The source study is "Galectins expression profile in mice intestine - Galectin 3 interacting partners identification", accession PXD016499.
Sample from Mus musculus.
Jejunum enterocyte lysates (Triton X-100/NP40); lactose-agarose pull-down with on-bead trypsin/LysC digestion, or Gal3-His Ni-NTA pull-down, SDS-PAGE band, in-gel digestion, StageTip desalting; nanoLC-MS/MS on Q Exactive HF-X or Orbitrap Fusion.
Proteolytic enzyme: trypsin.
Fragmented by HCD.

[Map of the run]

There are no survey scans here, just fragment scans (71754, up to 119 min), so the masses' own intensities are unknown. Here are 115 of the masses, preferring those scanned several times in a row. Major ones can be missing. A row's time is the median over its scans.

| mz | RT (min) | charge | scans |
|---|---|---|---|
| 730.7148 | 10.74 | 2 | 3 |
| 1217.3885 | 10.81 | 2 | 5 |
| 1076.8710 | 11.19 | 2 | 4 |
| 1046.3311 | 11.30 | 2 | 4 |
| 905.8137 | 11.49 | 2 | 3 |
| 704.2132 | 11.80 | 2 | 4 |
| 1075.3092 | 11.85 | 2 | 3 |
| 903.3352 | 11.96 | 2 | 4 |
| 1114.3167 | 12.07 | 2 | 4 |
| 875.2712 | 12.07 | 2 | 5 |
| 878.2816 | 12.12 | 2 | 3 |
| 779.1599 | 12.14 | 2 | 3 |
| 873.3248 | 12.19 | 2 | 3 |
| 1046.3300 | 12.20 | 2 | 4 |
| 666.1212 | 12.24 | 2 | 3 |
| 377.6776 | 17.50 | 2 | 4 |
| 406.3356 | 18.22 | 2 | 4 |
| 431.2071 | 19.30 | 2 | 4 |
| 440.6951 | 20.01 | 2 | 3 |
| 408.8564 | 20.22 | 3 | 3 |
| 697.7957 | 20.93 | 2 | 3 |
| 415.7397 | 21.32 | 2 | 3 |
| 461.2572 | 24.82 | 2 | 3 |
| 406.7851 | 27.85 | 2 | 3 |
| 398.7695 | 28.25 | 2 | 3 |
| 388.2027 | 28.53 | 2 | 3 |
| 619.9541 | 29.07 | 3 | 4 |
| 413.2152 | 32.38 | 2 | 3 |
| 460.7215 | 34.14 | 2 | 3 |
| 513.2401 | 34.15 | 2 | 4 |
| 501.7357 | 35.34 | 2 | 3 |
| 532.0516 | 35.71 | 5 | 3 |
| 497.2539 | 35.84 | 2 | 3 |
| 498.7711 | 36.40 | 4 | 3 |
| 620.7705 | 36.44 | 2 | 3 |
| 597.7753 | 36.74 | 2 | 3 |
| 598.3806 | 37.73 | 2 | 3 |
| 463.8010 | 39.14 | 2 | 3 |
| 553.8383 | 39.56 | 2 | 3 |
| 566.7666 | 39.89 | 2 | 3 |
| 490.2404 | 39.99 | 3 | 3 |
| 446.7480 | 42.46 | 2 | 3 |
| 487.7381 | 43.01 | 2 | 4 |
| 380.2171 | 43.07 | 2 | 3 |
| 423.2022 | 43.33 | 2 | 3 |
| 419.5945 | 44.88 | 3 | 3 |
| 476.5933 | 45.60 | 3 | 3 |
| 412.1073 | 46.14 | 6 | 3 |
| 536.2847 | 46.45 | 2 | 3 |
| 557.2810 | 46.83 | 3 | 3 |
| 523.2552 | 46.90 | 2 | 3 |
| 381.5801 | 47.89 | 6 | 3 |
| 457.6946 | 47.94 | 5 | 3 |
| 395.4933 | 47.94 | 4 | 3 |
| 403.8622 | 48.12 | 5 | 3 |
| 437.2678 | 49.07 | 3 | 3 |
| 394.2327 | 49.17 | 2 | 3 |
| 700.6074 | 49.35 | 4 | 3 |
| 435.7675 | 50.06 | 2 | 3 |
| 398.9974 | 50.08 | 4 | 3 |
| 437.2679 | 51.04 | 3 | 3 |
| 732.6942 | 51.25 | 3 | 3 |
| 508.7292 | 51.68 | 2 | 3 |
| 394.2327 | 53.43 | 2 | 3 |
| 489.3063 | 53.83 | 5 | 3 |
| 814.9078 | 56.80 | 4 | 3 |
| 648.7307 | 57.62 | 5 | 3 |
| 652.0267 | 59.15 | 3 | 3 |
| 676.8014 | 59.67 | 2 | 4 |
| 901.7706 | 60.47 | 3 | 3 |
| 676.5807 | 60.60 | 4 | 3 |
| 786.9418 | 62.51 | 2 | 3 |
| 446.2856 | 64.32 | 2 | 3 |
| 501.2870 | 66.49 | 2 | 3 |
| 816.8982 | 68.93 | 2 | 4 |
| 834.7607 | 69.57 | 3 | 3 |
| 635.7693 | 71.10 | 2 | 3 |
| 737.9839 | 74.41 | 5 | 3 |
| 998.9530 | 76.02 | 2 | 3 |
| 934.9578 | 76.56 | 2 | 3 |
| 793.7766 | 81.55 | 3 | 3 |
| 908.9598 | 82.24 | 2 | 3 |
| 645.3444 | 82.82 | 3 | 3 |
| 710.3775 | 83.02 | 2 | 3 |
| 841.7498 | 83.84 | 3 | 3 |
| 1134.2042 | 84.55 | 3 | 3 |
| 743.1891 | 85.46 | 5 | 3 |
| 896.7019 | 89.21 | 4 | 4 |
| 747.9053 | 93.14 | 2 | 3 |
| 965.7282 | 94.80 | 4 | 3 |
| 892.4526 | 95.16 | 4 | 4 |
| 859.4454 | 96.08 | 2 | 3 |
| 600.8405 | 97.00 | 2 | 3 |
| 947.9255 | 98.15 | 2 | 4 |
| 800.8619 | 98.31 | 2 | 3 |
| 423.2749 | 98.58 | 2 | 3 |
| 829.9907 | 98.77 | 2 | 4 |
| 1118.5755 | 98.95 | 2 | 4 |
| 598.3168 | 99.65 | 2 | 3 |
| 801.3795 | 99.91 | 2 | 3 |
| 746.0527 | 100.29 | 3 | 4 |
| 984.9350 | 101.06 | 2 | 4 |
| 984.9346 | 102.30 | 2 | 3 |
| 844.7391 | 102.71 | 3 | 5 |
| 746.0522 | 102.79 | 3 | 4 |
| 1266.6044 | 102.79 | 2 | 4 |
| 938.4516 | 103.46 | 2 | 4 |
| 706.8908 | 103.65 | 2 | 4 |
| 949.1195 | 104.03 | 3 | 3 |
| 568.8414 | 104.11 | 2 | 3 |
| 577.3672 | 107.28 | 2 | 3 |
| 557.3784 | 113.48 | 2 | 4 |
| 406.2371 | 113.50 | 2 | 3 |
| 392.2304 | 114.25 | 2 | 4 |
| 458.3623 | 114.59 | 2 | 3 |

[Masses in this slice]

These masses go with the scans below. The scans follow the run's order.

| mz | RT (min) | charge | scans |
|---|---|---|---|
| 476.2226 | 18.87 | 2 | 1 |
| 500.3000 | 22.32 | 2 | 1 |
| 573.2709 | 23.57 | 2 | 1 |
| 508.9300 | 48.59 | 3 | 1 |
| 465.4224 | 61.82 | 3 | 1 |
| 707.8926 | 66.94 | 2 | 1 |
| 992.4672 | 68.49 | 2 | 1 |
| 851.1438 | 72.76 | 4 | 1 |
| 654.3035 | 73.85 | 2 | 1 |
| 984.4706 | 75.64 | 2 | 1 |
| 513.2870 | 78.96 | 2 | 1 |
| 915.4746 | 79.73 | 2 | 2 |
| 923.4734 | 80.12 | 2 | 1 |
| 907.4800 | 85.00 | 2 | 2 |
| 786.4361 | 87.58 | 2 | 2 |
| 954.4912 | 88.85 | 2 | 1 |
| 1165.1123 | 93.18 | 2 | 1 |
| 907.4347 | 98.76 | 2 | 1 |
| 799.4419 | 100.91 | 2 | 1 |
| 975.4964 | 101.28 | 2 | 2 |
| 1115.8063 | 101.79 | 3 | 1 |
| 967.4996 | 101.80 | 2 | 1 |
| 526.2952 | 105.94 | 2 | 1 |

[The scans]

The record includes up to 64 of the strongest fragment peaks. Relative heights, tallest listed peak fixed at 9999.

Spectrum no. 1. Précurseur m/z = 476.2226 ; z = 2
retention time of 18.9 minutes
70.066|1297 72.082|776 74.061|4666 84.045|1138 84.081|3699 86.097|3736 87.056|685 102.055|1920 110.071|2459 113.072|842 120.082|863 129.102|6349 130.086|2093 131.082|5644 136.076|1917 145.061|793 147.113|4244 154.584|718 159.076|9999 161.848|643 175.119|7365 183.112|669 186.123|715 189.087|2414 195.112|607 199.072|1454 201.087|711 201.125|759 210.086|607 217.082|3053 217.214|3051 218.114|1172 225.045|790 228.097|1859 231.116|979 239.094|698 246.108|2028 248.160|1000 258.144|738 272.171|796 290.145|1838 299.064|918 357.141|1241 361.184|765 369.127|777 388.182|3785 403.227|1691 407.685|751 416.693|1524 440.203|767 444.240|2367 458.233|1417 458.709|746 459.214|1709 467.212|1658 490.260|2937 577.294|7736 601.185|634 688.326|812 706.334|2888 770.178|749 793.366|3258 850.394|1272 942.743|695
Candidate: TGSESSIDR
Probability correct: 0.99
Fragment assignments: y1 175.119 | y2 290.145 | y3 403.227 | y4 490.260 | y5 577.294 | y6 706.334 | y7 793.366 | y8 850.394 | b2 159.076 | b3 246.108 | y6-H2O 688.326 | y7-H2O²⁺ 388.182 | y8-H2O²⁺ 416.693 | b3-H2O 228.097 | b4-H2O 357.141 | a1 74.061 | a2 131.082 | a3 218.114 | p-H2O²⁺ 467.212 | int. GS 145.061 | int. SI-H2O 183.112 | int. SE-CO 189.087 | int. SE-H2O 199.072 | int. SI 201.125 | int. SE 217.082 | Imm-E-H2O 84.045 | Imm-L/I 86.097 | Imm-E 102.055

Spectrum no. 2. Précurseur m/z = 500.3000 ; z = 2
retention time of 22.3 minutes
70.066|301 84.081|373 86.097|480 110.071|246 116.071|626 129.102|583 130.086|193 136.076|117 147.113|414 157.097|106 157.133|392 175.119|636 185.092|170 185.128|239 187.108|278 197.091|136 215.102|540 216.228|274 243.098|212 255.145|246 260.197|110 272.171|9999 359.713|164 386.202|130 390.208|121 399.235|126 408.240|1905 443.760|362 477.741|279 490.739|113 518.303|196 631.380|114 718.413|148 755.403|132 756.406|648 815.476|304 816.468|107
Candidate: IAPSLKSQR
Probability correct: 0.99
Fragment assignments: y1 175.119 | y3 390.208 | y4 518.303 | y5 631.380 | y6 718.413 | y6²⁺ 359.713 | y7 815.476 | y7²⁺ 408.240 | y8²⁺ 443.760 | b2 185.128 | y7-H2O²⁺ 399.235 | a2 157.133 | Imm-P 70.066 | Imm-K-NH3 84.081 | Imm-L/I 86.097

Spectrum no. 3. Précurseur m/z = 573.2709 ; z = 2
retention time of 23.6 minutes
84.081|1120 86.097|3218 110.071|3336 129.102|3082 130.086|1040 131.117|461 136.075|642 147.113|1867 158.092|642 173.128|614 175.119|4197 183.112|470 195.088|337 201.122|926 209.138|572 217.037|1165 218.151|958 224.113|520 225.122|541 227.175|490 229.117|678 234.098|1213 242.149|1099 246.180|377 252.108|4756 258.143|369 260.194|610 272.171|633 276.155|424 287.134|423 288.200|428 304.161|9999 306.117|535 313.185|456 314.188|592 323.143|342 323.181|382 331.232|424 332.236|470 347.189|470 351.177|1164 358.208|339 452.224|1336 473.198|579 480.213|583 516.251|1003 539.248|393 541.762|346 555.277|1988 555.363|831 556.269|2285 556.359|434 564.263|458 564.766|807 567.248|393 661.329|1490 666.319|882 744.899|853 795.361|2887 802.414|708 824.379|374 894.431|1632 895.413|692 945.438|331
Candidate: GGHVEVDNYR
Probability correct: 0.99
Fragment assignments: y1 175.119 | y3 452.224 | y4 567.248 | y5 666.319 | y6 795.361 | y7 894.431 | y8²⁺ 516.251 | b3 252.108 | b4 351.177 | y1-NH3 158.092 | b3-H2O 234.098 | a3 224.113 | a4 323.181 | p-H2O²⁺ 564.263 | Imm-H 110.071 | Imm-Y 136.075

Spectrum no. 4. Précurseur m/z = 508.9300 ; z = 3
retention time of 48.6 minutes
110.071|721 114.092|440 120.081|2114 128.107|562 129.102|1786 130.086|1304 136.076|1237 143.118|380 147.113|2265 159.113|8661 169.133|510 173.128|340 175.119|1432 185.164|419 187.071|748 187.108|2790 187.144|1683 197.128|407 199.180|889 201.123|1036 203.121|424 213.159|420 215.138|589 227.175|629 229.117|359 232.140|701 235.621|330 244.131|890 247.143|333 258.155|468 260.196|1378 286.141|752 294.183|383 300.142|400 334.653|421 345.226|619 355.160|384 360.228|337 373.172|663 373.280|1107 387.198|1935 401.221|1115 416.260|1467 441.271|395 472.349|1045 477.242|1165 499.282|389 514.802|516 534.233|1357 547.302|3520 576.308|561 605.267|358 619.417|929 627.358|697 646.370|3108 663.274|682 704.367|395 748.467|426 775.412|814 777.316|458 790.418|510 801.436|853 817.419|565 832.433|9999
Candidate: RTEM(ox)ENEFVLIK
Probability correct: 0.99
Fragment assignments: y1 147.113 | y2 260.196 | y3 373.280 | y3²⁺ 187.144 | y4 472.349 | y5 619.417 | b2 258.155 | b3 387.198 | b4 534.233 | b5 663.274 | b6 777.316 | y1-H2O 129.102 | y1-NH3 130.086 | int. FVL 360.228 | Imm-F 120.081

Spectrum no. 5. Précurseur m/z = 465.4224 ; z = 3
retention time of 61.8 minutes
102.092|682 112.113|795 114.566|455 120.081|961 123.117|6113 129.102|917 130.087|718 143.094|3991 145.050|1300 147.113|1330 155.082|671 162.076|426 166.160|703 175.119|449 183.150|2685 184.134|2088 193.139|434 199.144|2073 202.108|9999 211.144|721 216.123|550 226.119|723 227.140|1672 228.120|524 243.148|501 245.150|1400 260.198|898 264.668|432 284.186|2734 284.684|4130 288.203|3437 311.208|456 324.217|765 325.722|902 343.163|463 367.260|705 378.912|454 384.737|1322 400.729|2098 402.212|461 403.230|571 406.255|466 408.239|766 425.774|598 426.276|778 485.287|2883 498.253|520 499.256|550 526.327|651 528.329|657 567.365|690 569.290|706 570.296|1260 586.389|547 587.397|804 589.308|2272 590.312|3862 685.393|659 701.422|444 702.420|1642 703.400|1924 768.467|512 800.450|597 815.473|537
Candidate: no peptide assigned

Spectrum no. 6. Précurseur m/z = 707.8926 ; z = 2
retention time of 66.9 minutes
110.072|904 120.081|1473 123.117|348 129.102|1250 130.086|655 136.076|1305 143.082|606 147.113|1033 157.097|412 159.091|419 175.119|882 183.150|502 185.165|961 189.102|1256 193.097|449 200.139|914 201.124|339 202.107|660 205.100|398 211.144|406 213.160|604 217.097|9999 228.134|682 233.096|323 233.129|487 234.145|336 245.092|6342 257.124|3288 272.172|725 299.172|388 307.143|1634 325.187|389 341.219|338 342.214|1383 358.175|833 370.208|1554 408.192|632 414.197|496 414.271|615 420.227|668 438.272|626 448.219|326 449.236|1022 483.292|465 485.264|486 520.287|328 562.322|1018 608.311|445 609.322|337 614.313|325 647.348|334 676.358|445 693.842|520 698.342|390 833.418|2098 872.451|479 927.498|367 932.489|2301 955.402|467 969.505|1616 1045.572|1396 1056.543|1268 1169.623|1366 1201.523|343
Candidate: AANILVGENLIC(cam)K
Probability correct: 0.99
Fragment assignments: y1 147.113 | y2 307.143 | y3 420.227 | y5 647.348 | y7 833.418 | y8 932.489 | y9 1045.572 | b2 143.082 | b3 257.124 | b4 370.208 | b5 483.292 | y1-H2O 129.102 | y1-NH3 130.086 | a4 342.214 | int. ANI 299.172 | int. NIL 341.219 | int. GENL 414.197

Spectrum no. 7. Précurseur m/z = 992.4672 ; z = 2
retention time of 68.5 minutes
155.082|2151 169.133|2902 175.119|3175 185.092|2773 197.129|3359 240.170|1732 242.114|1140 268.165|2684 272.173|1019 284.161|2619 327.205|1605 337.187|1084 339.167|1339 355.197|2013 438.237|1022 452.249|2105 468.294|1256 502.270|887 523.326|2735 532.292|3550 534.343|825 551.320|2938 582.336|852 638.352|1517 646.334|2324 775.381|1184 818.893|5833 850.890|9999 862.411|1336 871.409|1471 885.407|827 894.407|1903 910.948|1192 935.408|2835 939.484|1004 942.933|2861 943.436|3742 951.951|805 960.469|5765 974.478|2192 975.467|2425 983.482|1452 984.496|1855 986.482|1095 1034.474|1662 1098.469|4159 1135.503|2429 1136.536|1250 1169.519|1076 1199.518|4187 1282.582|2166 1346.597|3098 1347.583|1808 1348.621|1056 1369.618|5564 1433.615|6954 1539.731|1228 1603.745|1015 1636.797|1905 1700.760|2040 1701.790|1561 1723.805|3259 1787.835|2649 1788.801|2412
Candidate: VPSPGISFTYC(cam)ENPM(ox)IR
Probability correct: 0.99
Fragment assignments: y1 175.119 | y4 532.292 | y5 646.334 | y6 775.381 | y7 935.408 | y8 1098.469 | y9 1199.518 | y10 1346.597 | y11 1433.615 | y13 1603.745 | y14 1700.760 | y14²⁺ 850.890 | y15 1787.835 | y15²⁺ 894.407 | y16²⁺ 942.933 | b2 197.129 | b3 284.161 | b5 438.237 | b6 551.320 | b7 638.352 | y4-CH4SO 468.294 | y5-CH4SO 582.336 | y7-CH4SO 871.409 | y8-CH4SO 1034.474 | y10-CH4SO 1282.582 | y11-CH4SO 1369.618 | y13-CH4SO 1539.731 | y14-CH4SO²⁺ 818.893 | y15-CH4SO 1723.805 | y15-CH4SO²⁺ 862.411 | y15-H2O²⁺ 885.407 | a2 169.133 | a6 523.326 | p-CH4SO²⁺ 960.469 | int. PG 155.082 | int. PS 185.092 | int. SPG 242.114 | int. PGI 268.165 | int. PSPG 339.167 | int. SPGI 355.197 | int. PSPGI 452.249 | int. PGISF 502.270 | y16²⁺+i 943.436

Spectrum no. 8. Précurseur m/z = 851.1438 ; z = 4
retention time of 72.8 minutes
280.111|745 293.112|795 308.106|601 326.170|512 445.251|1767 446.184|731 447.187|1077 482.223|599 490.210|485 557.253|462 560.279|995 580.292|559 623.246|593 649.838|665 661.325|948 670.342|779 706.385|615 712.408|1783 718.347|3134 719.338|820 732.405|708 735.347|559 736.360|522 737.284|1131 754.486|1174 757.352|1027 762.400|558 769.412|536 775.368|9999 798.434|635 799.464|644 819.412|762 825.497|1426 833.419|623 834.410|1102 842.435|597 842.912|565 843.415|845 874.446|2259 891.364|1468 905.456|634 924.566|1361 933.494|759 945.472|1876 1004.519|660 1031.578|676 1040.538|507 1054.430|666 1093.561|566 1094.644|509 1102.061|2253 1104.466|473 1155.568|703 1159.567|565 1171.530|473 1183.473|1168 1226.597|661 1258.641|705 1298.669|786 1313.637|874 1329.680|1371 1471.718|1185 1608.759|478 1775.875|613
Candidate: unknown

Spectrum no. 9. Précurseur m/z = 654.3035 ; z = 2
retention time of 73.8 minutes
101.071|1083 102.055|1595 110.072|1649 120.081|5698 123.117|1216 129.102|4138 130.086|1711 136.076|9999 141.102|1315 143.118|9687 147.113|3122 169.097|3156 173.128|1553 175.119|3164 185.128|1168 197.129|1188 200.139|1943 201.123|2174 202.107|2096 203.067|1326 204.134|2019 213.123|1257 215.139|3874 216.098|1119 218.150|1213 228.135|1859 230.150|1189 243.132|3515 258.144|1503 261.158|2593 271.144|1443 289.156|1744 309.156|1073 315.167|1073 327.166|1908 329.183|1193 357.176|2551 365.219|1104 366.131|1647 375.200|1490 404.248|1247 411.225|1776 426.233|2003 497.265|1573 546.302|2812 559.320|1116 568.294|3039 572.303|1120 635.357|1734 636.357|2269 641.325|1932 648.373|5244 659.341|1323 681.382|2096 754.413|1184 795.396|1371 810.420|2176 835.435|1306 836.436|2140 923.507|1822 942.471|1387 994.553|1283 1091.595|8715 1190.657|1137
Candidate: SDYFM(ox)PFSIGK
Probability correct: 0.99
Fragment assignments: y1 147.113 | y2 204.134 | y4 404.248 | y6 648.373 | y7 795.396 | y8 942.471 | b2 203.067 | b3 366.131 | y1-H2O 129.102 | y1-NH3 130.086 | int. SIG 258.144 | Imm-F 120.081 | Imm-Y 136.076

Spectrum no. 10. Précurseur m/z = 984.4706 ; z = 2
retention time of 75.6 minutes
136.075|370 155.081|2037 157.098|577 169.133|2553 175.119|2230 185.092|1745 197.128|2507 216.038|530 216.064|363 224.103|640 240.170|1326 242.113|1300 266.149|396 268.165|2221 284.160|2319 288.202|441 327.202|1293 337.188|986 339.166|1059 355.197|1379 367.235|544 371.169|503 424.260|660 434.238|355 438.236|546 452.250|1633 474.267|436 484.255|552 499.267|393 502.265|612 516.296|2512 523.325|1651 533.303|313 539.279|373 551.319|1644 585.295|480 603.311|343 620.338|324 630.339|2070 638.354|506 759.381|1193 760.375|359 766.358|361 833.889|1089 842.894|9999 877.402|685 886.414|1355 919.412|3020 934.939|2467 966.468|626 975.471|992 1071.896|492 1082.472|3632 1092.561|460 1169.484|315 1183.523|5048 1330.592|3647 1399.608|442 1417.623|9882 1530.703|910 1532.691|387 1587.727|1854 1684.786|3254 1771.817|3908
Against scan 7, this peptide measures about 15.99 Da lighter. The peaks in common include scan 7's b2, b3, b5, b6, b7 and y1. Moved by the same mass: that scan's y4 to 516.296, y5 to 630.339, y6 to 759.381, y7 to 919.412, y8 to 1082.472.
Candidate: VPSPGISFTYC(cam)ENPMIR
Probability correct: 0.99
Fragment assignments: y1 175.119 | y2 288.202 | y4 516.296 | y5 630.339 | y6 759.381 | y7 919.412 | y8 1082.472 | y9 1183.523 | y10 1330.592 | y11 1417.623 | y12 1530.703 | y13 1587.727 | y14 1684.786 | y14²⁺ 842.894 | y15 1771.817 | y15²⁺ 886.414 | y16²⁺ 934.939 | b2 197.128 | b3 284.160 | b5 438.236 | b6 551.319 | b7 638.354 | y4-NH3 499.267 | y11-H2O 1399.608 | y14-H2O²⁺ 833.889 | y15-H2O²⁺ 877.402 | b3-H2O 266.149 | b6-H2O 533.303 | b7-H2O 620.338 | a2 169.133 | a6 523.325 | p-H2O²⁺ 975.471 | int. PG 155.081 | int. PS-CO 157.098 | int. PS 185.092 | int. SPG-H2O 224.103 | int. SPG 242.113 | int. PGI 268.165 | int. PSPG 339.166 | int. SPGI 355.197 | int. PSPGI 452.250 | int. PGISF 502.265 | int. PSPGIS 539.279 | int. PGISFT 603.311 | Imm-Y 136.075

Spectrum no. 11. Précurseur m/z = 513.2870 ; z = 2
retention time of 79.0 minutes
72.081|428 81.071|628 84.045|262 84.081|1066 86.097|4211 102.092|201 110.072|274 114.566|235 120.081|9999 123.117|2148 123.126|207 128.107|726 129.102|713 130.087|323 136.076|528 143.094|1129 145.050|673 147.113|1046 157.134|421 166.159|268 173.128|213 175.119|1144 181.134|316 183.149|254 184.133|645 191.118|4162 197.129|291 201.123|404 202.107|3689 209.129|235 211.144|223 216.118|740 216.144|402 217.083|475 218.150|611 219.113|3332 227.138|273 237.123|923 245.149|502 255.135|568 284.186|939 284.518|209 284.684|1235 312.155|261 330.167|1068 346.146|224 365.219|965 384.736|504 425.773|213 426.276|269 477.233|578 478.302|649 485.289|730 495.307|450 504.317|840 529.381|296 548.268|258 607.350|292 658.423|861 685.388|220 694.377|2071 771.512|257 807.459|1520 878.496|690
Candidate: FAISELFAK
Probability correct: 0.99
Fragment assignments: y1 147.113 | y2 218.150 | y3 365.219 | y4 478.302 | y5 607.350 | y6 694.377 | y7 807.459 | y8 878.496 | b2 219.113 | b5 548.268 | y1-H2O 129.102 | y1-NH3 130.087 | y2-NH3 201.123 | a2 191.118 | int. SE 217.083 | int. ISE-H2O 312.155 | int. ISE 330.167 | int. SELF 477.233 | Imm-E-H2O 84.045 | Imm-K-NH3 84.081 | Imm-L/I 86.097 | Imm-F 120.081

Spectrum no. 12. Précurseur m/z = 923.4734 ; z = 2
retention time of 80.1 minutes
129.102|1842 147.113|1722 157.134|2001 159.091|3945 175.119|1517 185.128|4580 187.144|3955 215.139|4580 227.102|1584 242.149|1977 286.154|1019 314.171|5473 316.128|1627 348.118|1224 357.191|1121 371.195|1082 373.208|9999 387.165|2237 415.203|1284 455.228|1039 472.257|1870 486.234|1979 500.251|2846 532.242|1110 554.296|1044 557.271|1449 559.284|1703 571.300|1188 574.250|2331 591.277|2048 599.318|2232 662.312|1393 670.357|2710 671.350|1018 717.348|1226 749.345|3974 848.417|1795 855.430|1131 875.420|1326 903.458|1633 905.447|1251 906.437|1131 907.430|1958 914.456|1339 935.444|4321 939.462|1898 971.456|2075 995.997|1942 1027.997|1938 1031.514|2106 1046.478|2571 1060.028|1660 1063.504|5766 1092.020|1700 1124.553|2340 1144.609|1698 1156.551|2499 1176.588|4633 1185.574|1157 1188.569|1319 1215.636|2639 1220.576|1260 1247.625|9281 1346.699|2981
Candidate: LAEWVAIQSVSAW(diox)PEK
Probability correct: 0.90
Fragment assignments: y1 147.113 | y3 373.208 | y4 591.277 | y5 662.312 | y6 749.345 | y7 848.417 | y8 935.444 | y9 1063.504 | y10 1176.588 | y11 1247.625 | y12 1346.699 | b2 185.128 | b3 314.171 | b4 500.251 | b5 599.318 | b6 670.357 | y1-H2O 129.102 | y4-NH3 574.250 | y9-NH3 1046.478 | a2 157.134 | a4 472.257 | int. PE 227.102 | int. IQ 242.149 | int. WV 286.154 | int. EW 316.128 | int. WVA 357.191 | int. AEW 387.165 | int. AEWV 486.234 | Imm-W 159.091

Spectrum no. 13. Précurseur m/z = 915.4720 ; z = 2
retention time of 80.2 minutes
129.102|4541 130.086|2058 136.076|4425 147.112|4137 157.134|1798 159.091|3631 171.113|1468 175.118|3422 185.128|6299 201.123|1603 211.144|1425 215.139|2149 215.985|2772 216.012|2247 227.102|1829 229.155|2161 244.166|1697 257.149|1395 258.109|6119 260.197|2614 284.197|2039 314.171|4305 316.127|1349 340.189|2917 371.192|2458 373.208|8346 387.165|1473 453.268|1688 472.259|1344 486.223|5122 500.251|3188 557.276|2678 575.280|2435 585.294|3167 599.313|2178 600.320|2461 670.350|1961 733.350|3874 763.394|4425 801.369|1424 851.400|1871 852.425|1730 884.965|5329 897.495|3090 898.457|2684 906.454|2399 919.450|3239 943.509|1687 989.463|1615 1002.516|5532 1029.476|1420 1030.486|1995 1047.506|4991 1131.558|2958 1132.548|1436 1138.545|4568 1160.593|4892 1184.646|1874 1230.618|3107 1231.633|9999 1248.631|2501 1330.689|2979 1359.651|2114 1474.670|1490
Relative to scan 12, the neutral mass is about 16.00 Da lighter. The peaks in common include that scan's b2, b3, b4, b5, b6, y1 and y3. Moved by the same mass: that scan's y4 to 575.280, y6 to 733.350, y8 to 919.450, y9 to 1047.506, y10 to 1160.593.
Candidate: LAEWVAIQSVSAW(ox)PEK
Probability correct: 0.90
Fragment assignments: y1 147.112 | y3 373.208 | y4 575.280 | y6 733.350 | y8 919.450 | y9 1047.506 | y10 1160.593 | y11 1231.633 | y12 1330.689 | b2 185.128 | b3 314.171 | b4 500.251 | b5 599.313 | b6 670.350 | b11 1184.646 | y1-H2O 129.102 | y1-NH3 130.086 | y4-H2O 557.276 | y9-NH3 1030.486 | a2 157.134 | int. VA 171.113 | int. PE 227.102 | int. VAI 284.197 | int. EW 316.127 | int. AEW 387.165 | Imm-W 159.091

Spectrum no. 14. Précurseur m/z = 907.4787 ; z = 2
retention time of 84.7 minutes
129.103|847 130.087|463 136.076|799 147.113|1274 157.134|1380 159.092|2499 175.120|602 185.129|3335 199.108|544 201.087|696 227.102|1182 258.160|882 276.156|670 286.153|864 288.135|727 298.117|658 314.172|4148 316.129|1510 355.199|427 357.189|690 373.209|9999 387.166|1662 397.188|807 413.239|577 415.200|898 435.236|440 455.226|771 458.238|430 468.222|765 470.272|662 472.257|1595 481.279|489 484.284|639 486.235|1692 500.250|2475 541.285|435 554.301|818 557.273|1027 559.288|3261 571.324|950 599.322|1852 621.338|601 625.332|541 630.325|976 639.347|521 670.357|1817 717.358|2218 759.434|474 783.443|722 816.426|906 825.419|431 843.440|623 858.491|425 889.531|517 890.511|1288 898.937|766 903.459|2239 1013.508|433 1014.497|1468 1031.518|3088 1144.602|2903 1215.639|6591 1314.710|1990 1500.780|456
Compared with scan 13, the neutral mass is about 15.99 Da lighter. The peaks in common include scan 13's b2, b3, b4, b5, b6, y1 and y3. Moved by the same mass: that scan's y4 to 559.288, y6 to 717.358, y8 to 903.459, y9 to 1031.518, y10 to 1144.602.
Candidate: LAEWVAIQSVSAWPEK
Probability correct: 0.99
Fragment assignments: y1 147.113 | y2 276.156 | y3 373.209 | y4 559.288 | y5 630.325 | y6 717.358 | y7 816.426 | y8 903.459 | y9 1031.518 | y10 1144.602 | y11 1215.639 | y12 1314.710 | y13 1500.780 | b2 185.129 | b3 314.172 | b4 500.250 | b5 599.322 | b6 670.357 | b7 783.443 | y1-H2O 129.103 | y1-NH3 130.087 | y3-H2O 355.199 | y9-H2O 1013.508 | y9-NH3 1014.497 | a2 157.134 | a4 472.257 | a5 571.324 | int. PE-CO 199.108 | int. AE 201.087 | int. PE 227.102 | int. WV-CO 258.160 | int. WV 286.153 | int. EW-CO 288.135 | int. EW-H2O 298.117 | int. EW 316.129 | int. AEW 387.166 | int. EWV-H2O 397.188 | int. EWV 415.200 | int. AEWV 486.235 | Imm-W 159.092

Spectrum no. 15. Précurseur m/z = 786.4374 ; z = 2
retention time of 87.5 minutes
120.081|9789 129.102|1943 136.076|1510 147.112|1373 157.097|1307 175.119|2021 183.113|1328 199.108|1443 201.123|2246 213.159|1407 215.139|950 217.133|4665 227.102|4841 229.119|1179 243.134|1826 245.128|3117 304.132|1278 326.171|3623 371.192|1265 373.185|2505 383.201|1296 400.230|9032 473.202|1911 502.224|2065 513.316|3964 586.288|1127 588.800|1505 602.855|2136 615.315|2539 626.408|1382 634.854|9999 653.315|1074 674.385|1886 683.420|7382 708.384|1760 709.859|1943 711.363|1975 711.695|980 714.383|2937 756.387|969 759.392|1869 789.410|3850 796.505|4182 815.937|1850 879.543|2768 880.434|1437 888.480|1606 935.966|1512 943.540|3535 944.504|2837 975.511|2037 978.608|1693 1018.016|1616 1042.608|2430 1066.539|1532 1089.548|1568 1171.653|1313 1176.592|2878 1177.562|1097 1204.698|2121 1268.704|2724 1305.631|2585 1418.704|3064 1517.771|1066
Candidate: VGFPEVM(ox)LGILPGAR
Probability correct: 0.99
Fragment assignments: y1 175.119 | y4 400.230 | y5 513.316 | y7 683.420 | y8 796.505 | y9 943.540 | y10 1042.608 | y11 1171.653 | y12 1268.704 | y12²⁺ 634.854 | y13²⁺ 708.384 | b2 157.097 | y9-CH4SO 879.543 | y10-CH4SO 978.608 | y12-CH4SO 1204.698 | y12-CH4SO²⁺ 602.855 | a2 129.102 | int. PEVM(ox)L 586.288 | Imm-F 120.081
Likely also present: LDPFQELVLESNSVDELREK/3 at m/z 787.40, with y1 147.112 | b2 229.119 | b3 326.171 | y5 674.385 | y6 789.410 | y7 888.480 | y8 975.511 | y9 1089.548 | y10 1176.592 | y11 1305.631 | y12 1418.704

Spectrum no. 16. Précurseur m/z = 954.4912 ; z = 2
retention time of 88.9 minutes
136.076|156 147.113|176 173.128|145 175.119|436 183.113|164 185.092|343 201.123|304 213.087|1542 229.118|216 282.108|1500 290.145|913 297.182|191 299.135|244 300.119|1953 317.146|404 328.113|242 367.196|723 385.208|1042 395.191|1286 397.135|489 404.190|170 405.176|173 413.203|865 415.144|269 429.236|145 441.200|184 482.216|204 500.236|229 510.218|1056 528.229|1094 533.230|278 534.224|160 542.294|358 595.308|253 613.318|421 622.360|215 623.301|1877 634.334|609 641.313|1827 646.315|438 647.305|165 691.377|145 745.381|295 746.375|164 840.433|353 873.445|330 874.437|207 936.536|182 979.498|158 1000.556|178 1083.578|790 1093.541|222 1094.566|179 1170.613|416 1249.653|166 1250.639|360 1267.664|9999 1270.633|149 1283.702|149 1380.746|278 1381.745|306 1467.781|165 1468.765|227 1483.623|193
Candidate: LDPDSIPSPIQVIENDR
Probability correct: 0.99
Fragment assignments: y1 175.119 | y2 290.145 | y3 404.190 | y4 533.230 | y5 646.315 | y6 745.381 | y7 873.445 | y9 1083.578 | y9²⁺ 542.294 | y10 1170.613 | y11 1267.664 | y11²⁺ 634.334 | y12 1380.746 | y13 1467.781 | y15²⁺ 840.433 | b2 229.118 | b4 441.200 | b5 528.229 | b6 641.313 | y11-H2O 1249.653 | y11-NH3 1250.639 | b5-H2O 510.218 | b6-H2O 623.301 | a2 201.123 | a4 413.203 | a5 500.236 | a6 613.318 | int. PS 185.092 | int. DP 213.087 | int. PDS-H2O 282.108 | int. PDS 300.119 | int. DPD 328.113 | int. SIPS 385.208 | int. DPDS 415.144 | y12+i 1381.745

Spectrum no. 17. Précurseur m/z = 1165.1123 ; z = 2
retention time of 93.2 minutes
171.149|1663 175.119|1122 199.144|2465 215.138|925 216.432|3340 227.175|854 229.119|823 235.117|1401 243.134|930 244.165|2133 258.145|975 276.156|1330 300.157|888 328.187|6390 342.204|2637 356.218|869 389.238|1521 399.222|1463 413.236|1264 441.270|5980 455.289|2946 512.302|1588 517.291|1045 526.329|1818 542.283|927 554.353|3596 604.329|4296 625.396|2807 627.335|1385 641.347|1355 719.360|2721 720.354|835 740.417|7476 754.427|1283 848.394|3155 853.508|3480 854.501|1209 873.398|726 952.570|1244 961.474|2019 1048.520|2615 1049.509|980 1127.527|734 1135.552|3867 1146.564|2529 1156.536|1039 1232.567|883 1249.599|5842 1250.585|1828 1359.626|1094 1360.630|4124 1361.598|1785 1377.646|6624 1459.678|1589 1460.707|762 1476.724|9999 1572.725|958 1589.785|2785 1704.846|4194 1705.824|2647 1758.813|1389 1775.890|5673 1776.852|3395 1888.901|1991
Candidate: VVELLADIVQNSSLEDSQIEK
Probability correct: 0.99
Fragment assignments: y2 276.156 | y3 389.238 | y4 517.291 | y5 604.329 | y6 719.360 | y7 848.394 | y8 961.474 | y9 1048.520 | y10 1135.552 | y11 1249.599 | y12 1377.646 | y13 1476.724 | y14 1589.785 | y15 1704.846 | y16 1775.890 | b2 199.144 | b3 328.187 | b4 441.270 | b5 554.353 | b6 625.396 | b7 740.417 | b8 853.508 | b9 952.570 | y2-H2O 258.145 | y11-NH3 1232.567 | y12-H2O 1359.626 | y12-NH3 1360.630 | y13-NH3 1459.678 | y16-NH3 1758.813 | a2 171.149 | int. EL-CO 215.138 | int. LL 227.175 | int. VE 229.119 | int. EL 243.134 | int. LAD 300.157 | int. VEL 342.204 | int. ELL 356.218 | int. ADIV 399.222 | int. LLAD 413.236 | int. VELL 455.289

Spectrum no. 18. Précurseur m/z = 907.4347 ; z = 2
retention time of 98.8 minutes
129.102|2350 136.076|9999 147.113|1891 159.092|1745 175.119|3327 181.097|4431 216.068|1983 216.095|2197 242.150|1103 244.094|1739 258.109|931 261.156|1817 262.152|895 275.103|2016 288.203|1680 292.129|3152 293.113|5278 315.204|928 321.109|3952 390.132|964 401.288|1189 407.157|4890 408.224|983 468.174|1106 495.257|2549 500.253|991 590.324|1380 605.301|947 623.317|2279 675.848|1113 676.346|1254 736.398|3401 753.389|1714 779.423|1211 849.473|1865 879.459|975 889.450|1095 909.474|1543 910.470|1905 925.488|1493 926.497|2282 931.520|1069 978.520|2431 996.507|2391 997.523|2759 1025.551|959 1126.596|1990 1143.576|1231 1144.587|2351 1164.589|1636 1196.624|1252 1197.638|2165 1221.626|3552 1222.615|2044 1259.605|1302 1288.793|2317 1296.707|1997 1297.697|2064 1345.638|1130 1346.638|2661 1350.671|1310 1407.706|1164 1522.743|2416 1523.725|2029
Candidate: YQDWGWEILQSFNK
Probability correct: 0.99
Fragment assignments: y1 147.113 | y2 261.156 | y3 408.224 | y4 495.257 | y5 623.317 | y6 736.398 | y8 978.520 | y10 1221.626 | y11 1407.706 | y12 1522.743 | b2 292.129 | b3 407.157 | y1-H2O 129.102 | y5-H2O 605.301 | b2-NH3 275.103 | b3-NH3 390.132 | Imm-Y 136.076 | Imm-W 159.092

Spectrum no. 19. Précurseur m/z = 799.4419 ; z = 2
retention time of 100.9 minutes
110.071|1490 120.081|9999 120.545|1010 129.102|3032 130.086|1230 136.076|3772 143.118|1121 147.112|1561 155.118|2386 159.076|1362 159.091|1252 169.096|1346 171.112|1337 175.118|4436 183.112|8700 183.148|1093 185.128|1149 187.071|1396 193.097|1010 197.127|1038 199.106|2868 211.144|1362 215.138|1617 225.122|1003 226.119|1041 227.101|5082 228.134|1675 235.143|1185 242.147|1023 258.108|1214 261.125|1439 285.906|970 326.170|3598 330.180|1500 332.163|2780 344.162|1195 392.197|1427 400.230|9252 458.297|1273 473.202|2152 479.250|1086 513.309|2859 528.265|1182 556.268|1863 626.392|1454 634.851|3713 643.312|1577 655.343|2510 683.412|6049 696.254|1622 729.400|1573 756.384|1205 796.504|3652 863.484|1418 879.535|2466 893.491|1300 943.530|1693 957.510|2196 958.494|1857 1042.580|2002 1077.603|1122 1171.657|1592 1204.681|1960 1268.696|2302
Relative to scan 15, this peptide measures about 26.01 Da heavier. Recurring here: that scan's y4, y5, y7, y8, y9, y11, y12 and y12²⁺. Moved by the same mass: that scan's b2 to 183.112.
Candidate: (+26)-VGFPEVM(ox)LGILPGAR
Probability correct: 0.90
Fragment assignments: y1 175.118 | y4 400.230 | y5 513.309 | y6 626.392 | y7 683.412 | y8 796.504 | y9 943.530 | y11 1171.657 | y12 1268.696 | y12²⁺ 634.851 | b2 183.112 | b3 330.180 | b5 556.268 | b6 655.343 | y9-CH4SO 879.535 | a2 155.118 | int. LG-CO 143.118 | int. LG 171.112 | int. LP-CO 183.148 | int. PE-CO 199.106 | int. LP 211.144 | int. PGA 226.119 | int. PE 227.101 | int. M(ox)L 261.125 | int. PEV 326.170 | int. PEVM(ox) 473.202 | int. PEVM(ox)LG 643.312 | Imm-F 120.081

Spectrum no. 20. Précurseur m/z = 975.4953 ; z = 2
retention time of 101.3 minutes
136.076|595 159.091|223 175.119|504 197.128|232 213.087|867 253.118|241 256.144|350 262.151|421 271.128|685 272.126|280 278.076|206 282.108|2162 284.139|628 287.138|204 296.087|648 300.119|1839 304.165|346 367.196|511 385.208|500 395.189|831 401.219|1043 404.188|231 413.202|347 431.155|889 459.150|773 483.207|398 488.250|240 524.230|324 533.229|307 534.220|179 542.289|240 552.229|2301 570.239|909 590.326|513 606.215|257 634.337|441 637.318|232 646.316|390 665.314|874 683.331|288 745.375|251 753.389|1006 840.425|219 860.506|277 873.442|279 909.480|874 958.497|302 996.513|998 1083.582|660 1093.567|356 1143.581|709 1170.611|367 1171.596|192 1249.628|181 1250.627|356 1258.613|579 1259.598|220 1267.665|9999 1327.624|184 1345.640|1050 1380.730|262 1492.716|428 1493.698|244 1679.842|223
Relative to scan 16, this peptide measures about 42.01 Da heavier. Recurring here: that scan's y7, y9, y9²⁺, y10, y11, y11²⁺, y12 and y15²⁺. Shifted by that mass: scan 16's b2 to 271.128, b4 to 483.207, b5 to 570.239, b6 to 683.331.
Candidate: (ac)-LDPDSIPSPIQVIENDR
Probability correct: 0.85
Fragment assignments: y1 175.119 | y3 404.188 | y4 533.229 | y5 646.316 | y6 745.375 | y7 873.442 | y9 1083.582 | y9²⁺ 542.289 | y10 1170.611 | y11 1267.665 | y11²⁺ 634.337 | y12 1380.730 | y15 1679.842 | y15²⁺ 840.425 | b2 271.128 | b4 483.207 | b5 570.239 | b6 683.331 | y11-NH3 1250.627 | b2-H2O 253.118 | b5-H2O 552.229 | b6-H2O 665.314 | int. DP 213.087 | int. PDS-H2O 282.108 | int. PDS 300.119 | int. SIPS 385.208 | int. PDSI 413.202

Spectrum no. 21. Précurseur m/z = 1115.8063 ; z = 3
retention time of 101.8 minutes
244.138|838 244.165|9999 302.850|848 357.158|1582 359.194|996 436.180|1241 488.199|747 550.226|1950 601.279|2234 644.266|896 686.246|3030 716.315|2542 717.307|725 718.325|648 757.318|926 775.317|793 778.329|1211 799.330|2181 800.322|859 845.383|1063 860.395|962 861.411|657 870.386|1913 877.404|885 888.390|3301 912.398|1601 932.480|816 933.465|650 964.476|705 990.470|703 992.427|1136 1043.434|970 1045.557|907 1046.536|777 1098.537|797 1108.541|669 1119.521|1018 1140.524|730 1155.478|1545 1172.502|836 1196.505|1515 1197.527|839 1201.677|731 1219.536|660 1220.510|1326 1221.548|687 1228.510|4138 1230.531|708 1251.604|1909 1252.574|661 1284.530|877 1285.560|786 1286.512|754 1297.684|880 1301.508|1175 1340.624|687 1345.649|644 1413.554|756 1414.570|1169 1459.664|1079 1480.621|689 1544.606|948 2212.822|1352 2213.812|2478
Candidate: DTAPQMMLPPEC(cam)SDLLMEEYM(ox)EDIEDPK at M+2
Probability correct: 0.90
Fragment assignments: y2 244.165 | y3 359.194 | y7 845.383 | y8 992.427 | y9 1155.478 | y10 1284.530 | y11 1413.554 | y12 1544.606 | y20²⁺ 1228.510 | b6 644.266 | b7 775.317 | b8 888.390 | y8-NH3²⁺ 488.199 | y20-CH4SO²⁺ 1196.505 | b8-H2O 870.386 | a8 860.395 | int. PQM 357.158 | int. PQMML 601.279 | int. PPEC(cam)SD 686.246

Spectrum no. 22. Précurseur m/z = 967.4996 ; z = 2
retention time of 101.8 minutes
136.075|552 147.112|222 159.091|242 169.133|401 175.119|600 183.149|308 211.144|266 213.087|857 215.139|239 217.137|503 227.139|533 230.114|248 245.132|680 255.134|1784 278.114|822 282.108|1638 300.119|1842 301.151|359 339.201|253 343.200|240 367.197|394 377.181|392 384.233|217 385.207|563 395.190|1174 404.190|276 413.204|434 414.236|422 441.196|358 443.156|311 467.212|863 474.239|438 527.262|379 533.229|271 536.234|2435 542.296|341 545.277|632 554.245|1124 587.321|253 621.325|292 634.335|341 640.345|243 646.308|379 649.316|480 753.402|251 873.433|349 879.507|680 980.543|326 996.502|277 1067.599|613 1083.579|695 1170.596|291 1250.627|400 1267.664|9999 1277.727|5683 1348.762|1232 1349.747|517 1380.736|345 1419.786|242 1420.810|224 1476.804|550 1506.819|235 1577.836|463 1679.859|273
Relative to scan 16, the neutral mass is about 26.02 Da heavier. Shared peaks include scan 16's y5, y7, y9, y9²⁺, y10, y11, y11²⁺ and y12. Moved by the same mass: scan 16's b2 to 255.134, b4 to 467.212, b5 to 554.245.
Candidate: (+26)-LDPDSIPSPIQVIENDR
Probability correct: 0.90
Fragment assignments: y1 175.119 | y3 404.190 | y4 533.229 | y5 646.308 | y7 873.433 | y9 1083.579 | y9²⁺ 542.296 | y10 1170.596 | y11 1267.664 | y11²⁺ 634.335 | y12 1380.736 | y15 1679.859 | b2 255.134 | b4 467.212 | b5 554.245 | y11-NH3 1250.627 | b5-H2O 536.234 | b6-H2O 649.316 | a2 227.139 | int. IP-CO 183.149 | int. IP 211.144 | int. DP 213.087 | int. PDS-H2O 282.108 | int. PDS 300.119 | int. PIQ 339.201 | int. SIPS 385.207 | int. PDSI 413.204

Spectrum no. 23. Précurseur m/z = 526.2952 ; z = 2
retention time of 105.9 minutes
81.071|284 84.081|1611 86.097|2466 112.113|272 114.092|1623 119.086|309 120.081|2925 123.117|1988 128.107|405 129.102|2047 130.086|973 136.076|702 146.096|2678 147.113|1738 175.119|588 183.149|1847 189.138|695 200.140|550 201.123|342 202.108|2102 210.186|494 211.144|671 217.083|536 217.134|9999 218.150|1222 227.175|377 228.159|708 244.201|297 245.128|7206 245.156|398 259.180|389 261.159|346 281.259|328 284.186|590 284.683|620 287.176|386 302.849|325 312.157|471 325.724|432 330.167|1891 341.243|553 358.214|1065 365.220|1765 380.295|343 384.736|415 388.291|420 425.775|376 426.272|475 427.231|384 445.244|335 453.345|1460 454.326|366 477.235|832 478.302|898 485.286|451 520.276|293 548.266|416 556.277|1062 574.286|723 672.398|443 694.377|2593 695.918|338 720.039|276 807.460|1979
Relative to scan 11, this peptide measures about 26.02 Da heavier. Recurring here: scan 11's y1, y2, y3, y4, y6 and y7. Moved by the same mass: scan 11's b2 to 245.128, b5 to 574.286.
Candidate: (+26)-FAISELFAK
Probability correct: 0.85
Fragment assignments: y1 147.113 | y2 218.150 | y3 365.220 | y4 478.302 | y6 694.377 | y7 807.460 | b2 245.128 | b3 358.214 | b4 445.244 | b5 574.286 | y1-H2O 129.102 | y1-NH3 130.086 | y2-H2O 200.140 | y2-NH3 201.123 | b4-H2O 427.231 | b5-H2O 556.277 | a1 146.096 | a2 217.134 | int. SE 217.083 | int. LF 261.159 | int. ISE-H2O 312.157 | int. ISE 330.167 | int. SELF 477.235 | Imm-K-NH3 84.081 | Imm-L/I 86.097 | Imm-F 120.081

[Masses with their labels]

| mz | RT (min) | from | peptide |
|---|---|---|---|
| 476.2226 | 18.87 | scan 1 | TGSESSIDR |
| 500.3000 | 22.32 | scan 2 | IAPSLKSQR |
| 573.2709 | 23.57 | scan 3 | GGHVEVDNYR |
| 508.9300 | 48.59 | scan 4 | RTEM(ox)ENEFVLIK |
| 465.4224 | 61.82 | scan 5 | unassigned |
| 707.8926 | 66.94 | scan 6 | AANILVGENLIC(cam)K |
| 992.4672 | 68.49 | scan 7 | VPSPGISFTYC(cam)ENPM(ox)IR |
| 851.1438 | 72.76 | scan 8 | unassigned |
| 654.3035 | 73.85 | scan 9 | SDYFM(ox)PFSIGK |
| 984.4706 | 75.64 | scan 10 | VPSPGISFTYC(cam)ENPMIR |
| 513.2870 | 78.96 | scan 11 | FAISELFAK |
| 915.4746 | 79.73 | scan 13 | LAEWVAIQSVSAW(ox)PEK |
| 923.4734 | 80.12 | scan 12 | LAEWVAIQSVSAW(diox)PEK |
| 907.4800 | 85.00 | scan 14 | LAEWVAIQSVSAWPEK |
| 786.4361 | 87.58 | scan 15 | VGFPEVM(ox)LGILPGAR |
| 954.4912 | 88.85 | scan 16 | LDPDSIPSPIQVIENDR |
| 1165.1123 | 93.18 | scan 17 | VVELLADIVQNSSLEDSQIEK |
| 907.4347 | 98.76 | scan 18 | YQDWGWEILQSFNK |
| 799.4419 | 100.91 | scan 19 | (+26)-VGFPEVM(ox)LGILPGAR |
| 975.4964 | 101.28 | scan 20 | (ac)-LDPDSIPSPIQVIENDR |
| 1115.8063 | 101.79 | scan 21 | DTAPQMMLPPEC(cam)SDLLMEEYM(ox)EDIEDPK at M+2 |
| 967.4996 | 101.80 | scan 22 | (+26)-LDPDSIPSPIQVIENDR |
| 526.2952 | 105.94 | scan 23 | (+26)-FAISELFAK |